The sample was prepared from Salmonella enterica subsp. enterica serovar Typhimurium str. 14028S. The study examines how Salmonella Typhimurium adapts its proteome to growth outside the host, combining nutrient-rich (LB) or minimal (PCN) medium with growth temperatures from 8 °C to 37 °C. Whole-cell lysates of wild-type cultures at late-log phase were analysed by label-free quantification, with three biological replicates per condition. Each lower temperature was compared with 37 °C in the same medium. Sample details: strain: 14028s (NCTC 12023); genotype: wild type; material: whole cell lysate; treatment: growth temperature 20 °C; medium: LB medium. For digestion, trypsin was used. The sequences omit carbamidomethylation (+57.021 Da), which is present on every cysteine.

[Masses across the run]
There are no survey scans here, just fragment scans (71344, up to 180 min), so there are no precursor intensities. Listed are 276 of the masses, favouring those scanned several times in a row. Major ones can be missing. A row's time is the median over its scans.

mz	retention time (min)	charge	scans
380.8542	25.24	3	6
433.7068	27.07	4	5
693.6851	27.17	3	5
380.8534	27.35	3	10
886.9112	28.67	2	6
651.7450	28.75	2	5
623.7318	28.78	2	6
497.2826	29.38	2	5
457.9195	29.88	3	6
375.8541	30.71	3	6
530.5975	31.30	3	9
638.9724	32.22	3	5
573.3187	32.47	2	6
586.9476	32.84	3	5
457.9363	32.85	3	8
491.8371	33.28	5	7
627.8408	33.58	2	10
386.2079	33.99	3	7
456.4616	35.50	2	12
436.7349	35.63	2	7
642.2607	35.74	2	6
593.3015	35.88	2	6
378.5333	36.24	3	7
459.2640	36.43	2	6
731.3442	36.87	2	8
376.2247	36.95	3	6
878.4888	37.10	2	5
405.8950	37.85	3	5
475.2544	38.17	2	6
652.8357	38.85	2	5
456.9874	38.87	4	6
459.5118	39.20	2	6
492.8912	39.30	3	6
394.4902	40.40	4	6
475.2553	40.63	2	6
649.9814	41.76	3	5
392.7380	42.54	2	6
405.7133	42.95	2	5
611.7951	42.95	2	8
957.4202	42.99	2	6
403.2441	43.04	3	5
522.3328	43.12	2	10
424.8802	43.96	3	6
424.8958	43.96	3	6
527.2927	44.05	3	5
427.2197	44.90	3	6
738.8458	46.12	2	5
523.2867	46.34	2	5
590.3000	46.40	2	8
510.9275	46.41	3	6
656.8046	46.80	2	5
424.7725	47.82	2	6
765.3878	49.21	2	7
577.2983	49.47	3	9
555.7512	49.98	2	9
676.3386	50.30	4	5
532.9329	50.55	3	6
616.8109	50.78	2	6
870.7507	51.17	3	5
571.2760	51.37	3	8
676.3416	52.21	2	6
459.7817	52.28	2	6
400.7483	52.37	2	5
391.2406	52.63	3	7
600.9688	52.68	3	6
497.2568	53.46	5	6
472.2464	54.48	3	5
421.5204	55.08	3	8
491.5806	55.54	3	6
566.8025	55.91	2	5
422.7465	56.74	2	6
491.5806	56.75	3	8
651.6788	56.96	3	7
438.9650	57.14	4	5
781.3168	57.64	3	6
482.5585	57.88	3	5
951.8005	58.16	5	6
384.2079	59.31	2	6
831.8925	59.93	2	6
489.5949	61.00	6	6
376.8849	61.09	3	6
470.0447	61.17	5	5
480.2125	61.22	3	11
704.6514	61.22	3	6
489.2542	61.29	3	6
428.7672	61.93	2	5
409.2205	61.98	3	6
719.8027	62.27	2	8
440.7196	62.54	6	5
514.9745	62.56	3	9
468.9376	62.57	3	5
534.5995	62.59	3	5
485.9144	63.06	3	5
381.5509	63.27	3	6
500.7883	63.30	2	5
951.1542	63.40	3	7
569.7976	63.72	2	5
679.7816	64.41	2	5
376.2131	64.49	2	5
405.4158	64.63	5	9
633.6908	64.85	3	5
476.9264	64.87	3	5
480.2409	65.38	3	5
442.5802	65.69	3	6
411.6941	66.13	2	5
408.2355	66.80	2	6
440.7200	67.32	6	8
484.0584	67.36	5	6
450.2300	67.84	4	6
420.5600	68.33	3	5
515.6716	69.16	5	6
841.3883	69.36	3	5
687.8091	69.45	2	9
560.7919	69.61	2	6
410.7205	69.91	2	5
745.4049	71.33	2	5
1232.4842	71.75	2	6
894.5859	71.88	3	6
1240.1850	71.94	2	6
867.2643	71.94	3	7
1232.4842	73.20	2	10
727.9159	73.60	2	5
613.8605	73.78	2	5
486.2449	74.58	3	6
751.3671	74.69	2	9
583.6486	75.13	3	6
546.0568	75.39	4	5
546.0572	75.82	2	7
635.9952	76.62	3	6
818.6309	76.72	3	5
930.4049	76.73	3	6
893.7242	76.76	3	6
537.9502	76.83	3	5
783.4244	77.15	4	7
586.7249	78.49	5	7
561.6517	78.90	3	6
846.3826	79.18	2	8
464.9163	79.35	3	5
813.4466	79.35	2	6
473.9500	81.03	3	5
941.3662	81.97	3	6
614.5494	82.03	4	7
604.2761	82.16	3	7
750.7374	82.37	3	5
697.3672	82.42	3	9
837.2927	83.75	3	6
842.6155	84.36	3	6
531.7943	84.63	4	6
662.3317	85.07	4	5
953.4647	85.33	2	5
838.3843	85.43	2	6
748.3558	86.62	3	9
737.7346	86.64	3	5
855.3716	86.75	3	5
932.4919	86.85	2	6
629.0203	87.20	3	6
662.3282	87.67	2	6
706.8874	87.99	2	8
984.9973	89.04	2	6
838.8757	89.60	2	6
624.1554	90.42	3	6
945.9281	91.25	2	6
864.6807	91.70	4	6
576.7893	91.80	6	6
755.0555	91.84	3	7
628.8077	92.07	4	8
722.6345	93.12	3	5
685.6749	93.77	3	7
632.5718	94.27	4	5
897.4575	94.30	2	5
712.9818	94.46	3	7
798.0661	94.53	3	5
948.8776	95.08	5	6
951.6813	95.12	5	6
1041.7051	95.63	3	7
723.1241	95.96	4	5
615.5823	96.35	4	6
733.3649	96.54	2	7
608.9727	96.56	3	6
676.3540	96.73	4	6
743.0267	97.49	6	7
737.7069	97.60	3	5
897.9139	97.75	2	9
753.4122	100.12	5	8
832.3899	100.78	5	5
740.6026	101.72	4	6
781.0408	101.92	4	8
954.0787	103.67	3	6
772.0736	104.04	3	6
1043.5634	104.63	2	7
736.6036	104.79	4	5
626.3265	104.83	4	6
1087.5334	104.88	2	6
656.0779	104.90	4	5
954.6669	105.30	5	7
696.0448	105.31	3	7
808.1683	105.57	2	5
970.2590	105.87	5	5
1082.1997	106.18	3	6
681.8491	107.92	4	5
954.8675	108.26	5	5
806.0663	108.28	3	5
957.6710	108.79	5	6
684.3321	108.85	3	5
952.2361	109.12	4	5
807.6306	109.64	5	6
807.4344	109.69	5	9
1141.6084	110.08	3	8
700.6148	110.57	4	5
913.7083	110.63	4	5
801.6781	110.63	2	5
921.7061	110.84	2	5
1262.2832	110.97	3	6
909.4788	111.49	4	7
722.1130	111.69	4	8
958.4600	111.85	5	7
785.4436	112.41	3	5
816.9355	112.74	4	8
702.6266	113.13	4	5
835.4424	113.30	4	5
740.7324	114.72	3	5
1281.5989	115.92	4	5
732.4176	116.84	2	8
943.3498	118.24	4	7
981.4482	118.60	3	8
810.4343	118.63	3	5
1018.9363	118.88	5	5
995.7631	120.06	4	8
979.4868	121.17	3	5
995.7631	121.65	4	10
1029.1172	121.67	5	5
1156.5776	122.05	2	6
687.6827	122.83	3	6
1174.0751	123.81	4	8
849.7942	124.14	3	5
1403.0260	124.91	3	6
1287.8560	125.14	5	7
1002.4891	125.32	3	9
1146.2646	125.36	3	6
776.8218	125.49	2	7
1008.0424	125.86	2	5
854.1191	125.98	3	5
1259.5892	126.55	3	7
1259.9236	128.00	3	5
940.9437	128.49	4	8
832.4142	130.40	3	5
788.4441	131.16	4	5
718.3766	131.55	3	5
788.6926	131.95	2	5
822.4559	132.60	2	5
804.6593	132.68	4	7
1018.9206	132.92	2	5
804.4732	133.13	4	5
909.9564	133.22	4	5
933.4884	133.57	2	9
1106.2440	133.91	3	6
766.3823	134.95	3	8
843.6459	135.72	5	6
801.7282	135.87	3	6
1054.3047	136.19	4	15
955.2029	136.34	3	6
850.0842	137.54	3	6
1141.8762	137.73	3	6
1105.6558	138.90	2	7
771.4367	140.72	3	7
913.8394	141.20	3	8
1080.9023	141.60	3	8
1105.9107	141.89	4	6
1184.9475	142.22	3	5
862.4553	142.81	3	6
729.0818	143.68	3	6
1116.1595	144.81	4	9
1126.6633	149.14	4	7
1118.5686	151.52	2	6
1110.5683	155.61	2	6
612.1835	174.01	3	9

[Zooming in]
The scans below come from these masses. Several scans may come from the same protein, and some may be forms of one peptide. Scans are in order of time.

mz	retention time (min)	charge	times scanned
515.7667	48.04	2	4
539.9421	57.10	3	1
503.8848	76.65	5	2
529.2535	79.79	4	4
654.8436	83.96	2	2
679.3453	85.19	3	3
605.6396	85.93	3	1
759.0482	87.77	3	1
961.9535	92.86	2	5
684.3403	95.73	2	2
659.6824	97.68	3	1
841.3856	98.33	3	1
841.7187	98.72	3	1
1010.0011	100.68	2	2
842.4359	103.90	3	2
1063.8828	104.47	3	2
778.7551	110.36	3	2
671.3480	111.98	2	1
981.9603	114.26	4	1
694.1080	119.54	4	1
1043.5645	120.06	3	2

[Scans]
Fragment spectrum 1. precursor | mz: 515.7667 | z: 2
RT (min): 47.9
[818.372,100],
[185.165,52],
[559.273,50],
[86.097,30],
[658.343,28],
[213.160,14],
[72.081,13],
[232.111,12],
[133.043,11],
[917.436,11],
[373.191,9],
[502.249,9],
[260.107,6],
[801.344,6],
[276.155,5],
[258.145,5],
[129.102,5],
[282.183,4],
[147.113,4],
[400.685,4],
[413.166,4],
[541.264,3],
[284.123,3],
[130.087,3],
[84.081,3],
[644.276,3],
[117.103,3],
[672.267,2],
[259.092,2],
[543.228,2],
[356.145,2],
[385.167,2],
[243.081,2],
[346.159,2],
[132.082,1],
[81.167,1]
Peak assignments: y_1+ +K = 147.113, y_2+ +E = 276.155, y_4+ +PE = 502.249, y_5+ +G = 559.273, y_6+ +V = 658.343, y_7+ +C = 818.372, y_8+ +V = 917.436, b_2+ +LV = 213.160, b_3+ +C = 373.191, y_1-H2O+ = 129.102, y_1-NH3+ = 130.087, y_2-H2O+ = 258.145, y_5-H2O+ = 541.264, y_7-NH3+ = 801.344, y_7-H2O++ = 400.685, a_2+ = 185.165, int(VC-CO) = 232.111, int(EE) = 259.092, int(VC) = 260.107, int(GPE) = 284.123, int(PEE) = 356.145, int(GPEE) = 413.166, imm. V = 72.081, imm. K-NH3 = 84.081, imm. L/I = 86.097, imm. C(cam) = 133.043
Leading candidate: LVCVGPEEK, confident, 99%

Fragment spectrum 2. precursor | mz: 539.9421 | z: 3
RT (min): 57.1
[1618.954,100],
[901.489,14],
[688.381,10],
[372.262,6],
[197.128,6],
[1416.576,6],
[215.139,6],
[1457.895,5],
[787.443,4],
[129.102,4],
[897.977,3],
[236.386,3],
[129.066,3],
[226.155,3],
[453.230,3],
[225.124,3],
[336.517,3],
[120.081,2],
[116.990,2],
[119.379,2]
Peak assignments: y_3+ +PKK = 372.262, y_6+ +GCV = 688.381, y_7+ +V = 787.443, y_8+ +N = 901.489, y_1-H2O+ = 129.102, b_2-H2O+ = 225.124, a_2+ = 215.139
Leading candidate: ELGGTCVNVGCVPKK, fairly confident, 90%

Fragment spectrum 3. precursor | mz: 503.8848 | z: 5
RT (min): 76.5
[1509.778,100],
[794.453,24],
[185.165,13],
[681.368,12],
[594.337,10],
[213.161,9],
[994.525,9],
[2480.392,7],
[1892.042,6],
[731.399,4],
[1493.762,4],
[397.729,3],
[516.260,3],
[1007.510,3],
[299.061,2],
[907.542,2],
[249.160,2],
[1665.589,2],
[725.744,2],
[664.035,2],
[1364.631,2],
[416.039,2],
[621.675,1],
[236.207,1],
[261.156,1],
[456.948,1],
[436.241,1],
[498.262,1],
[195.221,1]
Peak assignments: nothing assigned
Leading candidate: unknown

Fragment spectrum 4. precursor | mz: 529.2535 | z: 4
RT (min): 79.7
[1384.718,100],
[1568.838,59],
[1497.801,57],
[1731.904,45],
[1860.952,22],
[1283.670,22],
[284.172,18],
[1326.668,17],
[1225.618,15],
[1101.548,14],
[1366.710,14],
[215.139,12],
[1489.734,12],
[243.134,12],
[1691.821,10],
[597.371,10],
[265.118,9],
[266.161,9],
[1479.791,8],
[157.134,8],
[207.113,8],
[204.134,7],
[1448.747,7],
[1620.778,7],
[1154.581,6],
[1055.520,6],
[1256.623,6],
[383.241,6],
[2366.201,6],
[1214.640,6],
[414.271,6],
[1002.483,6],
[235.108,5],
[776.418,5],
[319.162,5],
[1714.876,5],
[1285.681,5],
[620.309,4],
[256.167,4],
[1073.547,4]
Peak assignments: y_8+ = 1055.520, y_9+ +V = 1154.581, y_10+ +A = 1225.618, y_11+ +T = 1326.668, y_12+ +Y = 1489.734, y_13+ +M = 1620.778, y_14+ +A = 1691.821
Leading candidate: SSFTAMYTAVTTHRQPCR, fairly confident, 90%
Apparently also in the isolation window: AAIEYAITNDRDSVTLVHK [z=4] - b_3+ = 256.167, y_2+ = 284.172, y_3+ = 383.241, y_5+ = 597.371, y_11+ = 1283.670, y_12+ = 1384.718, y_13+ = 1497.801, y_14+ = 1568.838, y_15+ = 1731.904, y_16+ = 1860.952

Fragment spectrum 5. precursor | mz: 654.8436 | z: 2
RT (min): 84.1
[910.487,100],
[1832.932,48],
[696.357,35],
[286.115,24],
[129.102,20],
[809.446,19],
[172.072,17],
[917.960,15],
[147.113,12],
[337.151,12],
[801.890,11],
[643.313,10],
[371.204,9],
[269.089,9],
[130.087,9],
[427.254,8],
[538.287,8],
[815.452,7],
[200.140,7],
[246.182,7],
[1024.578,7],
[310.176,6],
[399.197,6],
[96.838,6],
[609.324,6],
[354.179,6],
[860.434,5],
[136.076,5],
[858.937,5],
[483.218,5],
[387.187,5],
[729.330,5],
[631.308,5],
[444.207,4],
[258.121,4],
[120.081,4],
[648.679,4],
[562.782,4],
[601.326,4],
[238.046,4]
Peak assignments: y_1+ +K = 147.113, y_2+ +Y = 310.176, y_4+ +DL = 538.287, y_5+ +A = 609.324, y_6+ +S = 696.357, y_7+ +I = 809.446, y_8+ +T = 910.487, b_2+ +GN = 172.072, b_3+ +N = 286.115, b_4+ +I = 399.197, y_1-H2O+ = 129.102, y_1-NH3+ = 130.087, b_3-NH3+ = 269.089, b_5-NH3+ = 483.218, a_3+ = 258.121, a_4+ = 371.204, int(ISAD) = 387.187, imm. Y = 136.076
Leading candidate: GNNITISADLYK, confident, 99%

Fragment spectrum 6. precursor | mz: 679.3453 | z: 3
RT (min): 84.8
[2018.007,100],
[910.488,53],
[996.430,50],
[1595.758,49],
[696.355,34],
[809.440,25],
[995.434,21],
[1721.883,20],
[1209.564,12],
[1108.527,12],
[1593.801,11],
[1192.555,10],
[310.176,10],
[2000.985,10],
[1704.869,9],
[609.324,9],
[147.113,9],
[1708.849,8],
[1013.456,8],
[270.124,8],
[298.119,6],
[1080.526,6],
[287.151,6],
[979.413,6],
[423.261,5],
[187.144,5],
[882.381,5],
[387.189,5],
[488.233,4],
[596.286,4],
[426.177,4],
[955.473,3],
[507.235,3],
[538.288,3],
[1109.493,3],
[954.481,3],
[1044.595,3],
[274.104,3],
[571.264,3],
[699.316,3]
Compared with scan 5, the neutral mass is about 727.34 Da heavier. The peaks in common include that scan's y_1+, y_2+, y_4+, y_5+, y_6+, y_7+ and y_8+. Moved by the same mass: scan 5's b_3+ to 1013.456 (b_8+ here).
Peak assignments: y_1+ +K = 147.113, y_2+ +Y = 310.176, y_3+ +L = 423.261, y_4+ +D = 538.288, y_5+ +A = 609.324, y_6+ +S = 696.355, y_7+ +I = 809.440, y_8+ +T = 910.488, y_15+ = 1721.883, y_16++ +W = 954.481, b_8+ = 1013.456, b_8++ = 507.235, y_15-NH3+ = 1704.869, b_2-NH3+ = 298.119, b_3-NH3+ = 426.177, b_7-NH3+ = 882.381, b_8-NH3+ = 996.430, b_9-H2O+ = 1108.527, b_14-H2O+ = 1595.758, b_15-H2O+ = 1708.849, a_2+ = 287.151, int(SAD) = 274.104, int(ISAD) = 387.189
Leading candidate: QWQERGNNITISADLYK, confident, 99%

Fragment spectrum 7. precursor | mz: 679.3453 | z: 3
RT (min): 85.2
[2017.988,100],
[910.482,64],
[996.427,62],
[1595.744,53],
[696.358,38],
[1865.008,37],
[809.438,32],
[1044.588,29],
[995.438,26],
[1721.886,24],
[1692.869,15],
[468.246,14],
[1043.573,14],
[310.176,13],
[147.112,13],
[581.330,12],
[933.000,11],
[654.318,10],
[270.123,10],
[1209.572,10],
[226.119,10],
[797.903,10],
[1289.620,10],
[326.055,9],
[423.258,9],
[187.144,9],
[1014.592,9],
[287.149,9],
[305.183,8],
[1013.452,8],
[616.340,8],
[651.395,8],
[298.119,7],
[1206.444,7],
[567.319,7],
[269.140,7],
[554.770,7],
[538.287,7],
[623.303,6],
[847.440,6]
The same precursor as scan 6 and at about the same time. Shared peaks include scan 6's y_1+, y_2+, y_3+, y_4+, y_6+, y_7+, y_8+ and y_15+.
Peak assignments: y_1+ +K = 147.112, y_2+ +Y = 310.176, y_3+ +L = 423.258, y_4+ +D = 538.287, y_6+ +SA = 696.358, y_7+ +I = 809.438, y_8+ +T = 910.482, y_15+ = 1721.886, b_8+ = 1013.452, b_2-NH3+ = 298.119, b_8-H2O+ = 995.438, b_8-NH3+ = 996.427, b_9-H2O++ = 554.770, b_10-H2O+ = 1209.572, b_14-H2O+ = 1595.744, a_2+ = 287.149
Leading candidate: QWQERGNNITISADLYK, confident, 99%

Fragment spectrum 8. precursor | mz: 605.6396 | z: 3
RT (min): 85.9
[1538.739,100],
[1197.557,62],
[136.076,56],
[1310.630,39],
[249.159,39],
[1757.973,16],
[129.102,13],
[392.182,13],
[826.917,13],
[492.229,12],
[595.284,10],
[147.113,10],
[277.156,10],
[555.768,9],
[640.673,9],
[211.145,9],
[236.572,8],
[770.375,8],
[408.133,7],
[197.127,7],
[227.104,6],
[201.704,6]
Peak assignments: y_1+ +K = 147.113, y_9++ = 555.768, y_10+ +S = 1197.557, y_11+ +I = 1310.630, y_13+ +DL = 1538.739, b_2+ +YL = 277.156, b_3+ +D = 392.182, y_1-H2O+ = 129.102, a_2+ = 249.159, imm. Y = 136.076
Leading candidate: YLDLISNDESRNTFK, leaning, 80%

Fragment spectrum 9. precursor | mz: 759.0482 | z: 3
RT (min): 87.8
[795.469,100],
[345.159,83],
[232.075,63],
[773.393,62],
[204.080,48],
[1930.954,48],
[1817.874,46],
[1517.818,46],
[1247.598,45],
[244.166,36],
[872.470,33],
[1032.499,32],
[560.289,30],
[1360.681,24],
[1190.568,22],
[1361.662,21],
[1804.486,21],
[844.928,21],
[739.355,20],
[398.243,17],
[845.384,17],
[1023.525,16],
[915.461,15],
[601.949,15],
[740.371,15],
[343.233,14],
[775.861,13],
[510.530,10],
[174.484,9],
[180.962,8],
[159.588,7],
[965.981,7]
Peak assignments: y_2+ +PK = 244.166, y_3+ +V = 343.233, y_5+ +GC = 560.289, y_7+ +NV = 773.393, y_8+ +V = 872.470, y_9+ +C = 1032.499, y_11+ +GT = 1190.568, y_12+ +G = 1247.598, y_13+ +L = 1360.681, y_16++ +AKE = 844.928, y_17+ +E = 1817.874, y_18+ +I = 1930.954, y_18++ = 965.981, b_2+ +CA = 232.075, b_3+ +L = 345.159, b_8+ = 915.461, a_2+ = 204.080
Leading candidate: CALIEAKELGGTCVNVGCVPK, confident, 99%

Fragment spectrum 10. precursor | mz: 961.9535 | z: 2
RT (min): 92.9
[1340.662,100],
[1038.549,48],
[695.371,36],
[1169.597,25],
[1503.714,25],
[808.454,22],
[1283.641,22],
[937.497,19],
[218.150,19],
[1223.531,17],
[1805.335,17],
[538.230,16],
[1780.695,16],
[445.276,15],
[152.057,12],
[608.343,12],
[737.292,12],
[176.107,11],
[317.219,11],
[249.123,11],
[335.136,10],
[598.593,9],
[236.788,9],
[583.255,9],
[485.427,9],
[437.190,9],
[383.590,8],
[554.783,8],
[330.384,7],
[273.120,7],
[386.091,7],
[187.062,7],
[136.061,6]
Peak assignments: y_2+ +AK = 218.150, y_3+ +V = 317.219, y_4+ +Q = 445.276, y_5+ +Y = 608.343, y_6+ +S = 695.371, y_7+ +I = 808.454, y_8+ +E = 937.497, y_9+ +T = 1038.549, y_10+ +M = 1169.597, y_11+ +N = 1283.641, y_12+ +G = 1340.662, y_13+ +Y = 1503.714, b_2+ +FT = 249.123, b_5+ +GNY = 583.255, b_7-NH3+ = 737.292, int(TGN) = 273.120, int(GNY) = 335.136
Leading candidate: FTGNYGNMTEISYQVAK, confident, 99%

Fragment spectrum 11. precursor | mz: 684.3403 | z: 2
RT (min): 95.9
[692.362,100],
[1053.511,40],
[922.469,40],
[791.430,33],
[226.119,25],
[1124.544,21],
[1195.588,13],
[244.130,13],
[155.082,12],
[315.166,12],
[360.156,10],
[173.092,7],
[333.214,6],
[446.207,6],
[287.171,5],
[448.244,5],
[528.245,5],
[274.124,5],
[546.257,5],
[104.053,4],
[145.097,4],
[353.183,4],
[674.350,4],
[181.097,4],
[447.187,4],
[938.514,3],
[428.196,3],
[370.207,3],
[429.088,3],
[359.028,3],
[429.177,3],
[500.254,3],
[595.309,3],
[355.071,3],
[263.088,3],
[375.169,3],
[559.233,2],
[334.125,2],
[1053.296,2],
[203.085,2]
Peak assignments: y_3+ +SVK = 333.214, y_4+ +D = 448.244, y_5+ +F = 595.309, y_6+ +P = 692.362, y_7+ +V = 791.430, y_8+ +M = 922.469, y_9+ +M = 1053.511, y_10+ +A = 1124.544, y_11+ +A = 1195.588, b_2+ +AT = 173.092, b_3+ +A = 244.130, b_4+ +A = 315.166, b_5+ +M = 446.207, y_6-H2O+ = 674.350, b_2-H2O+ = 155.082, b_3-H2O+ = 226.119, b_5-H2O+ = 428.196, b_6-H2O+ = 559.233, a_2+ = 145.097, a_4+ = 287.171, int(AM) = 203.085, int(MM) = 263.088, int(AAM) = 274.124, int(AMM) = 334.125, int(PFD) = 360.156, int(TAAM) = 375.169, int(PFDS) = 447.187, int(PFDSV) = 546.257, imm. M = 104.053
Leading candidate: ATAAMMVPFDSVK, confident, 99%

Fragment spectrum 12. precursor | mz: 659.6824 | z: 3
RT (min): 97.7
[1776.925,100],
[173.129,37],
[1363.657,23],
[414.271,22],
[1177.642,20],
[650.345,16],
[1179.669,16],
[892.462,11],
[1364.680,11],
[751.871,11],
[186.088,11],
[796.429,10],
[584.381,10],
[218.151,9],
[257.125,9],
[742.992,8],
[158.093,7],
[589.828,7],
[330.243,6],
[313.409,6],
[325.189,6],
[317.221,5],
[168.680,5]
Peak assignments: y_2+ +AK = 218.151, y_3+ +V = 317.221, y_4+ +P = 414.271, y_6+ +GI = 584.381, y_17+ = 1776.925, a_2+ = 173.129
Leading candidate: SLGEDSYRDLSGIGIPVAK, fairly confident, 90%

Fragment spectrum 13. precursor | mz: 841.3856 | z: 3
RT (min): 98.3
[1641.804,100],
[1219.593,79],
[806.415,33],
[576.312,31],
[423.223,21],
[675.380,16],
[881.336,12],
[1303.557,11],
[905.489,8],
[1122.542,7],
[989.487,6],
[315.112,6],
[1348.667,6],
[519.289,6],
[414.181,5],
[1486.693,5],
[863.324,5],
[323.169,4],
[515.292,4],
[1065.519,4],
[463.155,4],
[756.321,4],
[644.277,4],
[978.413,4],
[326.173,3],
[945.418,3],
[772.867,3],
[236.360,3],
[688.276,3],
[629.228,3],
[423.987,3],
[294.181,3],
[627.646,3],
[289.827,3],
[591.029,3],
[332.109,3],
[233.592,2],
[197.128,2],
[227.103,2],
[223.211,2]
Peak assignments: y_5+ = 519.289, y_6+ +G = 576.312, y_7+ +V = 675.380, y_8+ +M = 806.415, y_9+ +V = 905.489, y_10+ +C = 1065.519, y_11+ +G = 1122.542, y_12+ +P = 1219.593, y_16+ = 1641.804, b_4+ = 463.155, b_8+ = 881.336, b_12+ = 1303.557, b_6-H2O+ = 629.228, b_8-H2O+ = 863.324, int(PV) = 197.128, int(EP) = 227.103, int(PPV) = 294.181, int(PGC) = 315.112, int(PVE) = 326.173, int(SDE) = 332.109, int(PGCV) = 414.181, int(PPVE) = 423.223
Leading candidate: MSDEPSYAPPVEPGCVMVGGTVSR, fairly confident, 90%

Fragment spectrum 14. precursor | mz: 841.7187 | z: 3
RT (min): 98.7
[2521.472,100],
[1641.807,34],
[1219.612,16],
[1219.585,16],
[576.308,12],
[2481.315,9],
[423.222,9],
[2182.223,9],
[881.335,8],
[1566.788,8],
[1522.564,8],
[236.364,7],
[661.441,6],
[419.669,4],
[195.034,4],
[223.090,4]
Peak assignments: y_6+ = 576.308, y_12+ = 1219.585, y_16+ = 1641.807, b_8+ = 881.335, int(PPVE) = 423.222
Leading candidate: MSDEPSYAPPVEPGCVMVGGTVSR selected as M+1, tentative, 60%

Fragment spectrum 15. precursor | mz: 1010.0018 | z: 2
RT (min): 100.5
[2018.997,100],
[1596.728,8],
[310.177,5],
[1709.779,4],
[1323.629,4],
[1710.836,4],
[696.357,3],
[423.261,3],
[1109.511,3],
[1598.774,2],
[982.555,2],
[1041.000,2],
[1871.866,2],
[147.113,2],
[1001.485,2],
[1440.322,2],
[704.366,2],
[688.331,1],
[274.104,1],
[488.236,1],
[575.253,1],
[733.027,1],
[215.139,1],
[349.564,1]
Against scan 6, this peptide measures about 17.03 Da lighter. The peaks in common include that scan's y_1+, y_2+, y_3+ and y_6+.
Peak assignments: y_1+ +K = 147.113, y_2+ +Y = 310.177, y_3+ +L = 423.261, y_6+ +SAD = 696.357, b_9+ = 1109.511, b_11+ +TI = 1323.629, b_14+ +SAD = 1596.728, precursor-NH3++ = 1001.485, precursor+ = 2018.997
Leading candidate: [Gln->pyro-Glu]-QWQERGNNITISADLYK, fairly confident, 90%

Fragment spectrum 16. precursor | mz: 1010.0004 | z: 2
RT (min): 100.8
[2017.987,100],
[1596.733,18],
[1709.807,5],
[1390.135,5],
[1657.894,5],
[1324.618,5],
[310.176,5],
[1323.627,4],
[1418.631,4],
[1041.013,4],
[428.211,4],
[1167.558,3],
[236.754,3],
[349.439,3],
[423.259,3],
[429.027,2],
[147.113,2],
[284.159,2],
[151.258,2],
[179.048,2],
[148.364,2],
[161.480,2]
Same precursor as scan 15 and at about the same time. Recurring here: that scan's b_11+, b_14+, y_1+, y_2+ and y_3+.
Peak assignments: y_1+ +K = 147.113, y_2+ +Y = 310.176, y_3+ +L = 423.259, b_11+ = 1323.627, b_14+ +SAD = 1596.733, b_15+ +L = 1709.807
Leading candidate: [Gln->pyro-Glu]-QWQERGNNITISADLYK, fairly confident, 90%

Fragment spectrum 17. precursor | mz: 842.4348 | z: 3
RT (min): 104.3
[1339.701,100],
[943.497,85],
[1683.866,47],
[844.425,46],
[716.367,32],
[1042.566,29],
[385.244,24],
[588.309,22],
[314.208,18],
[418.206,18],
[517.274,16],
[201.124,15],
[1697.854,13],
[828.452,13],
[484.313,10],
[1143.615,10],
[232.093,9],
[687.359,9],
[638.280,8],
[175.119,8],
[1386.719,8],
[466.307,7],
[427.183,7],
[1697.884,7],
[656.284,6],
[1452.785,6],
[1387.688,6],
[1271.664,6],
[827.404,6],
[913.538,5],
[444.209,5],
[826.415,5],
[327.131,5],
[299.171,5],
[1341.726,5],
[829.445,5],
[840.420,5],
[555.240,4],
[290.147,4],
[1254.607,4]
Peak assignments: y_1+ +R = 175.119, y_2+ +D = 290.147, y_3+ +Q = 418.206, y_4+ +V = 517.274, y_5+ +A = 588.309, y_6+ +Q = 716.367, y_7+ +Q = 844.425, y_8+ +V = 943.497, y_9+ +V = 1042.566, y_10+ +T = 1143.615, y_11+ +Q = 1271.664, y_15+ = 1697.854, b_2+ +SI = 201.124, b_3+ +L = 314.208, b_4+ +A = 385.244, b_5+ +V = 484.313, b_8+ +TNE = 828.452, b_12+ = 1254.607, y_7-H2O+ = 826.415, y_7-NH3+ = 827.404, y_15-H2O++ = 840.420, b_5-H2O+ = 466.307, int(QAV) = 299.171, int(PDVD) = 427.183, int(VTNE) = 444.209, int(PDVDQ) = 555.240
Leading candidate: SILAVTNEPDVDQTVVQQAVQDR, confident, 99%

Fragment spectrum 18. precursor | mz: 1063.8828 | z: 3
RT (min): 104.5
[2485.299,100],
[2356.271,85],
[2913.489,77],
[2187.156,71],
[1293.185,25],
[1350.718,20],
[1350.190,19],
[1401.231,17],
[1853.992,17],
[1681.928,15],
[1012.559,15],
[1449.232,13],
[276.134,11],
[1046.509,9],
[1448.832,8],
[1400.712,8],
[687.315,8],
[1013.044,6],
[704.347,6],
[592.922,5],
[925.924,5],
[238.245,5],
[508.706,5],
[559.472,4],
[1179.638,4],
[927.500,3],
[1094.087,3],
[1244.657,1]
Peak assignments: y_17+ = 1681.928, y_19+ +GD = 1853.992, y_19++ = 927.500, y_21++ +AV = 1012.559, y_22+ +Y = 2187.156, y_22++ = 1094.087, y_26++ = 1293.185, y_27++ +N = 1350.190, y_28++ +T = 1400.712, b_2+ +FQ = 276.134, b_6+ = 704.347, y_15-H2O+ = 1448.832, y_29-NH3++ = 1449.232, b_6-NH3+ = 687.315
Leading candidate: FQNTNVEGIYAVGDNTGAVELTPVAVAAGRR, fairly confident, 90%

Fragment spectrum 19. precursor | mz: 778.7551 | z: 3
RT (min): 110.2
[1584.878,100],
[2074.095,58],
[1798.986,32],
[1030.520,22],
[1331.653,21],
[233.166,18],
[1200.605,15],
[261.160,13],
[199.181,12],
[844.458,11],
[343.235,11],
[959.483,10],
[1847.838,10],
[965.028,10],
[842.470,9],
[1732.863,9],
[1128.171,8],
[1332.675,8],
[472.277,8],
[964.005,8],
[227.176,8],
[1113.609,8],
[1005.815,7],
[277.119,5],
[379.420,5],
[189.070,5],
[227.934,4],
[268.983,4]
Peak assignments: y_3+ +PVK = 343.235, y_4+ +E = 472.277, y_14+ = 1584.878, y_15++ +V = 842.470, y_18+ +FEN = 2074.095, b_2+ +FL = 261.160, a_2+ = 233.166, int(FE) = 277.119
Leading candidate: FLFENVPVGTRVQFIDEPVK, fairly confident, 90%

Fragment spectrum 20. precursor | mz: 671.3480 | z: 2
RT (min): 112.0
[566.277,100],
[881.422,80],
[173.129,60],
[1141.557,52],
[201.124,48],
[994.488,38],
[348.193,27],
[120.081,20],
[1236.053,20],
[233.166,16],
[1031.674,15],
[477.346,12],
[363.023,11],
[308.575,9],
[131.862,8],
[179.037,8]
Peak assignments: y_4+ = 566.277, y_7+ +SLD = 881.422, b_2+ +TV = 201.124, b_3+ +F = 348.193, a_2+ = 173.129, imm. F = 120.081
Leading candidate: TVFLSLDPYMR, fairly confident, 90%

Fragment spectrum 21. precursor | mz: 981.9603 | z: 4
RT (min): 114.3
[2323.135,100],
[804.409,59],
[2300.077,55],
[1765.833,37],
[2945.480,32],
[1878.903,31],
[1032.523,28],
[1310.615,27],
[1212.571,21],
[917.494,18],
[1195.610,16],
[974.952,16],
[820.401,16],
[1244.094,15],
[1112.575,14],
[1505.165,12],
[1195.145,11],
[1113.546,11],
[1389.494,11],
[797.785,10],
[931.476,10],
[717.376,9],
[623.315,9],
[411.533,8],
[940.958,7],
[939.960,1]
Peak assignments: y_7+ = 717.376, y_8+ +S = 804.409, y_9+ +I = 917.494, y_10+ +D = 1032.523, y_12+ +DY = 1310.615, b_8+ = 820.401, b_15+ = 1765.833, b_16+ +L = 1878.903, b_16++ = 939.960
Leading candidate: VVASNHPDYRPDEWVLSYN[Deamidated]GWQDYDISDGEGLVK, tentative, 45%; else VVASNHPDYRPDEWVLSYNGWQDYDISDGEGLVK selected as M+1, tentative, 45%
The extra dalton could be deamidation or an isotope peak.

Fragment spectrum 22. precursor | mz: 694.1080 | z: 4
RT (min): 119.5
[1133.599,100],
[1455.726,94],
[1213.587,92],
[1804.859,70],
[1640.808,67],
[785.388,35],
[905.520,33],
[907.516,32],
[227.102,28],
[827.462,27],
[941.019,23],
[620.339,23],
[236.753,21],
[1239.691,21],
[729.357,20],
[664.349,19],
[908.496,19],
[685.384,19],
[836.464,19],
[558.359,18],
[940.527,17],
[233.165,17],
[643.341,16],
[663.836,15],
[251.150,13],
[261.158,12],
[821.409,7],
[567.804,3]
Peak assignments: y_6+ = 558.359, y_8+ +FM = 836.464, y_9+ +A = 907.516, y_11+ +PE = 1133.599, b_2+ +IH = 251.150, b_10+ = 1213.587, b_11++ +L = 663.836, b_12+ +E = 1455.726, b_13++ +N = 785.388, b_14+ +A = 1640.808, int(PE) = 227.102
Leading candidate: IHYREQITDGLENAPEAFMGLLAGK, fairly confident, 90%

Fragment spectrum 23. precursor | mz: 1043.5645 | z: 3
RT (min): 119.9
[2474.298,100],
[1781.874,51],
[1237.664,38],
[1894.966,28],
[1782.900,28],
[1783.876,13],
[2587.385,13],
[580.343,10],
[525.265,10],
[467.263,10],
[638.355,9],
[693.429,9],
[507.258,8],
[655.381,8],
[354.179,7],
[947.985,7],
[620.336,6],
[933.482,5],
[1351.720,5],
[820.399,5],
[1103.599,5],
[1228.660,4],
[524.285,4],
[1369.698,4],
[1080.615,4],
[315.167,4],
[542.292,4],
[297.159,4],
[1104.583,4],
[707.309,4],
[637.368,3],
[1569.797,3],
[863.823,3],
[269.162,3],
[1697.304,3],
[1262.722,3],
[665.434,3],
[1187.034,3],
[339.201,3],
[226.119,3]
Peak assignments: y_6+ = 707.309, y_7+ +I = 820.399, y_8+ +I = 933.482, y_10+ +GI = 1103.599, y_12+ +HE = 1369.698, y_14+ +TV = 1569.797, y_16+ +PD = 1781.874, y_17+ +L = 1894.966, y_17++ = 947.985, y_22+ = 2474.298, y_22++ = 1237.664, y_23+ +I = 2587.385, b_4+ = 315.167, b_6+ +LN = 542.292, b_7+ +I = 655.381, y_22-H2O++ = 1228.660, b_4-H2O+ = 297.159, b_6-H2O+ = 524.285, b_6-NH3+ = 525.265, b_7-H2O+ = 637.368, b_7-NH3+ = 638.355, b_11-NH3+ = 1104.583, int(PQ) = 226.119, int(IPQ) = 339.201, int(PQQ) = 354.179, int(IPQQ) = 467.263, int(PQQLI) = 580.343, int(PQQLIL) = 693.429
Leading candidate: GGTVLNIPQQLILPDTVHEGIIINSAEMR, fairly confident, 90%

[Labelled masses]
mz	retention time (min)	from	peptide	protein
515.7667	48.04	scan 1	LVCVGPEEK	gor
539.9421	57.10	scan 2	ELGGTCVNVGCVPKK	gor
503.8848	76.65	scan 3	unlabelled	-
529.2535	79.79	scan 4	SSFTAMYTAVTTHRQPCR	gor
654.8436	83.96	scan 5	GNNITISADLYK	ydgH
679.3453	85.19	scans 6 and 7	QWQERGNNITISADLYK	ydgH
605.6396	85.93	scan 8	YLDLISNDESRNTFK (uncertain)	lysS, if the peptide is right
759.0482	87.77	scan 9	CALIEAKELGGTCVNVGCVPK	gor
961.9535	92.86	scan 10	FTGNYGNMTEISYQVAK	ydgH
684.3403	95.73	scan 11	ATAAMMVPFDSVK	ydgH
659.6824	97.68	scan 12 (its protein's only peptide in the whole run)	SLGEDSYRDLSGIGIPVAK	yacC (rests on one peptide)
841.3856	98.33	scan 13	MSDEPSYAPPVEPGCVMVGGTVSR	yncB
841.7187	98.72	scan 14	MSDEPSYAPPVEPGCVMVGGTVSR selected as M+1 (uncertain)	yncB, if the peptide is right
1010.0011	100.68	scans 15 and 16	[Gln->pyro-Glu]-QWQERGNNITISADLYK	ydgH
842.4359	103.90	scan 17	SILAVTNEPDVDQTVVQQAVQDR	ybiS
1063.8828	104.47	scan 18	FQNTNVEGIYAVGDNTGAVELTPVAVAAGRR	gor
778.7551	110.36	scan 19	FLFENVPVGTRVQFIDEPVK	ybiS
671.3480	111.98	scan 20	TVFLSLDPYMR	yncB
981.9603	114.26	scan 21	VVASNHPDYRPDEWVLSYN[Deamidated]GWQDYDISDGEGLVK (uncertain)	yncB
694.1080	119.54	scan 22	IHYREQITDGLENAPEAFMGLLAGK	yncB
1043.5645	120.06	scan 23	GGTVLNIPQQLILPDTVHEGIIINSAEMR	ybiS

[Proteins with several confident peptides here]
- Scans 1, 2, 4, 9 and 18: 5 peptides of Glutathione reductase (gor, A0A0F6B867). These scans cover residues 30-51, 290-320, 373-390 and 393-401 of its 450 residues.
- Scans 5, 6, 7, 10, 11, 15 and 16: 4 peptides of Periplasmic protein (ydgH, A0A0F6B176). These scans cover residues 254-283 and 298-314 of its 314 residues.
- Scans 13, 20, 21 and 22: 4 peptides of NADP-dependent oxidoreductase (yncB, A0A0F6B1K9). These scans cover residues 56-66, 69-126 and 319-343 of its 356 residues. Scan 14 may belong here too.
- Scans 17, 19 and 23: 3 peptides of L,D-TPase catalytic domain-containing protein (ybiS, A0A0F6AZ00). These scans cover residues 81-109, 220-239 and 276-298 of its 306 residues.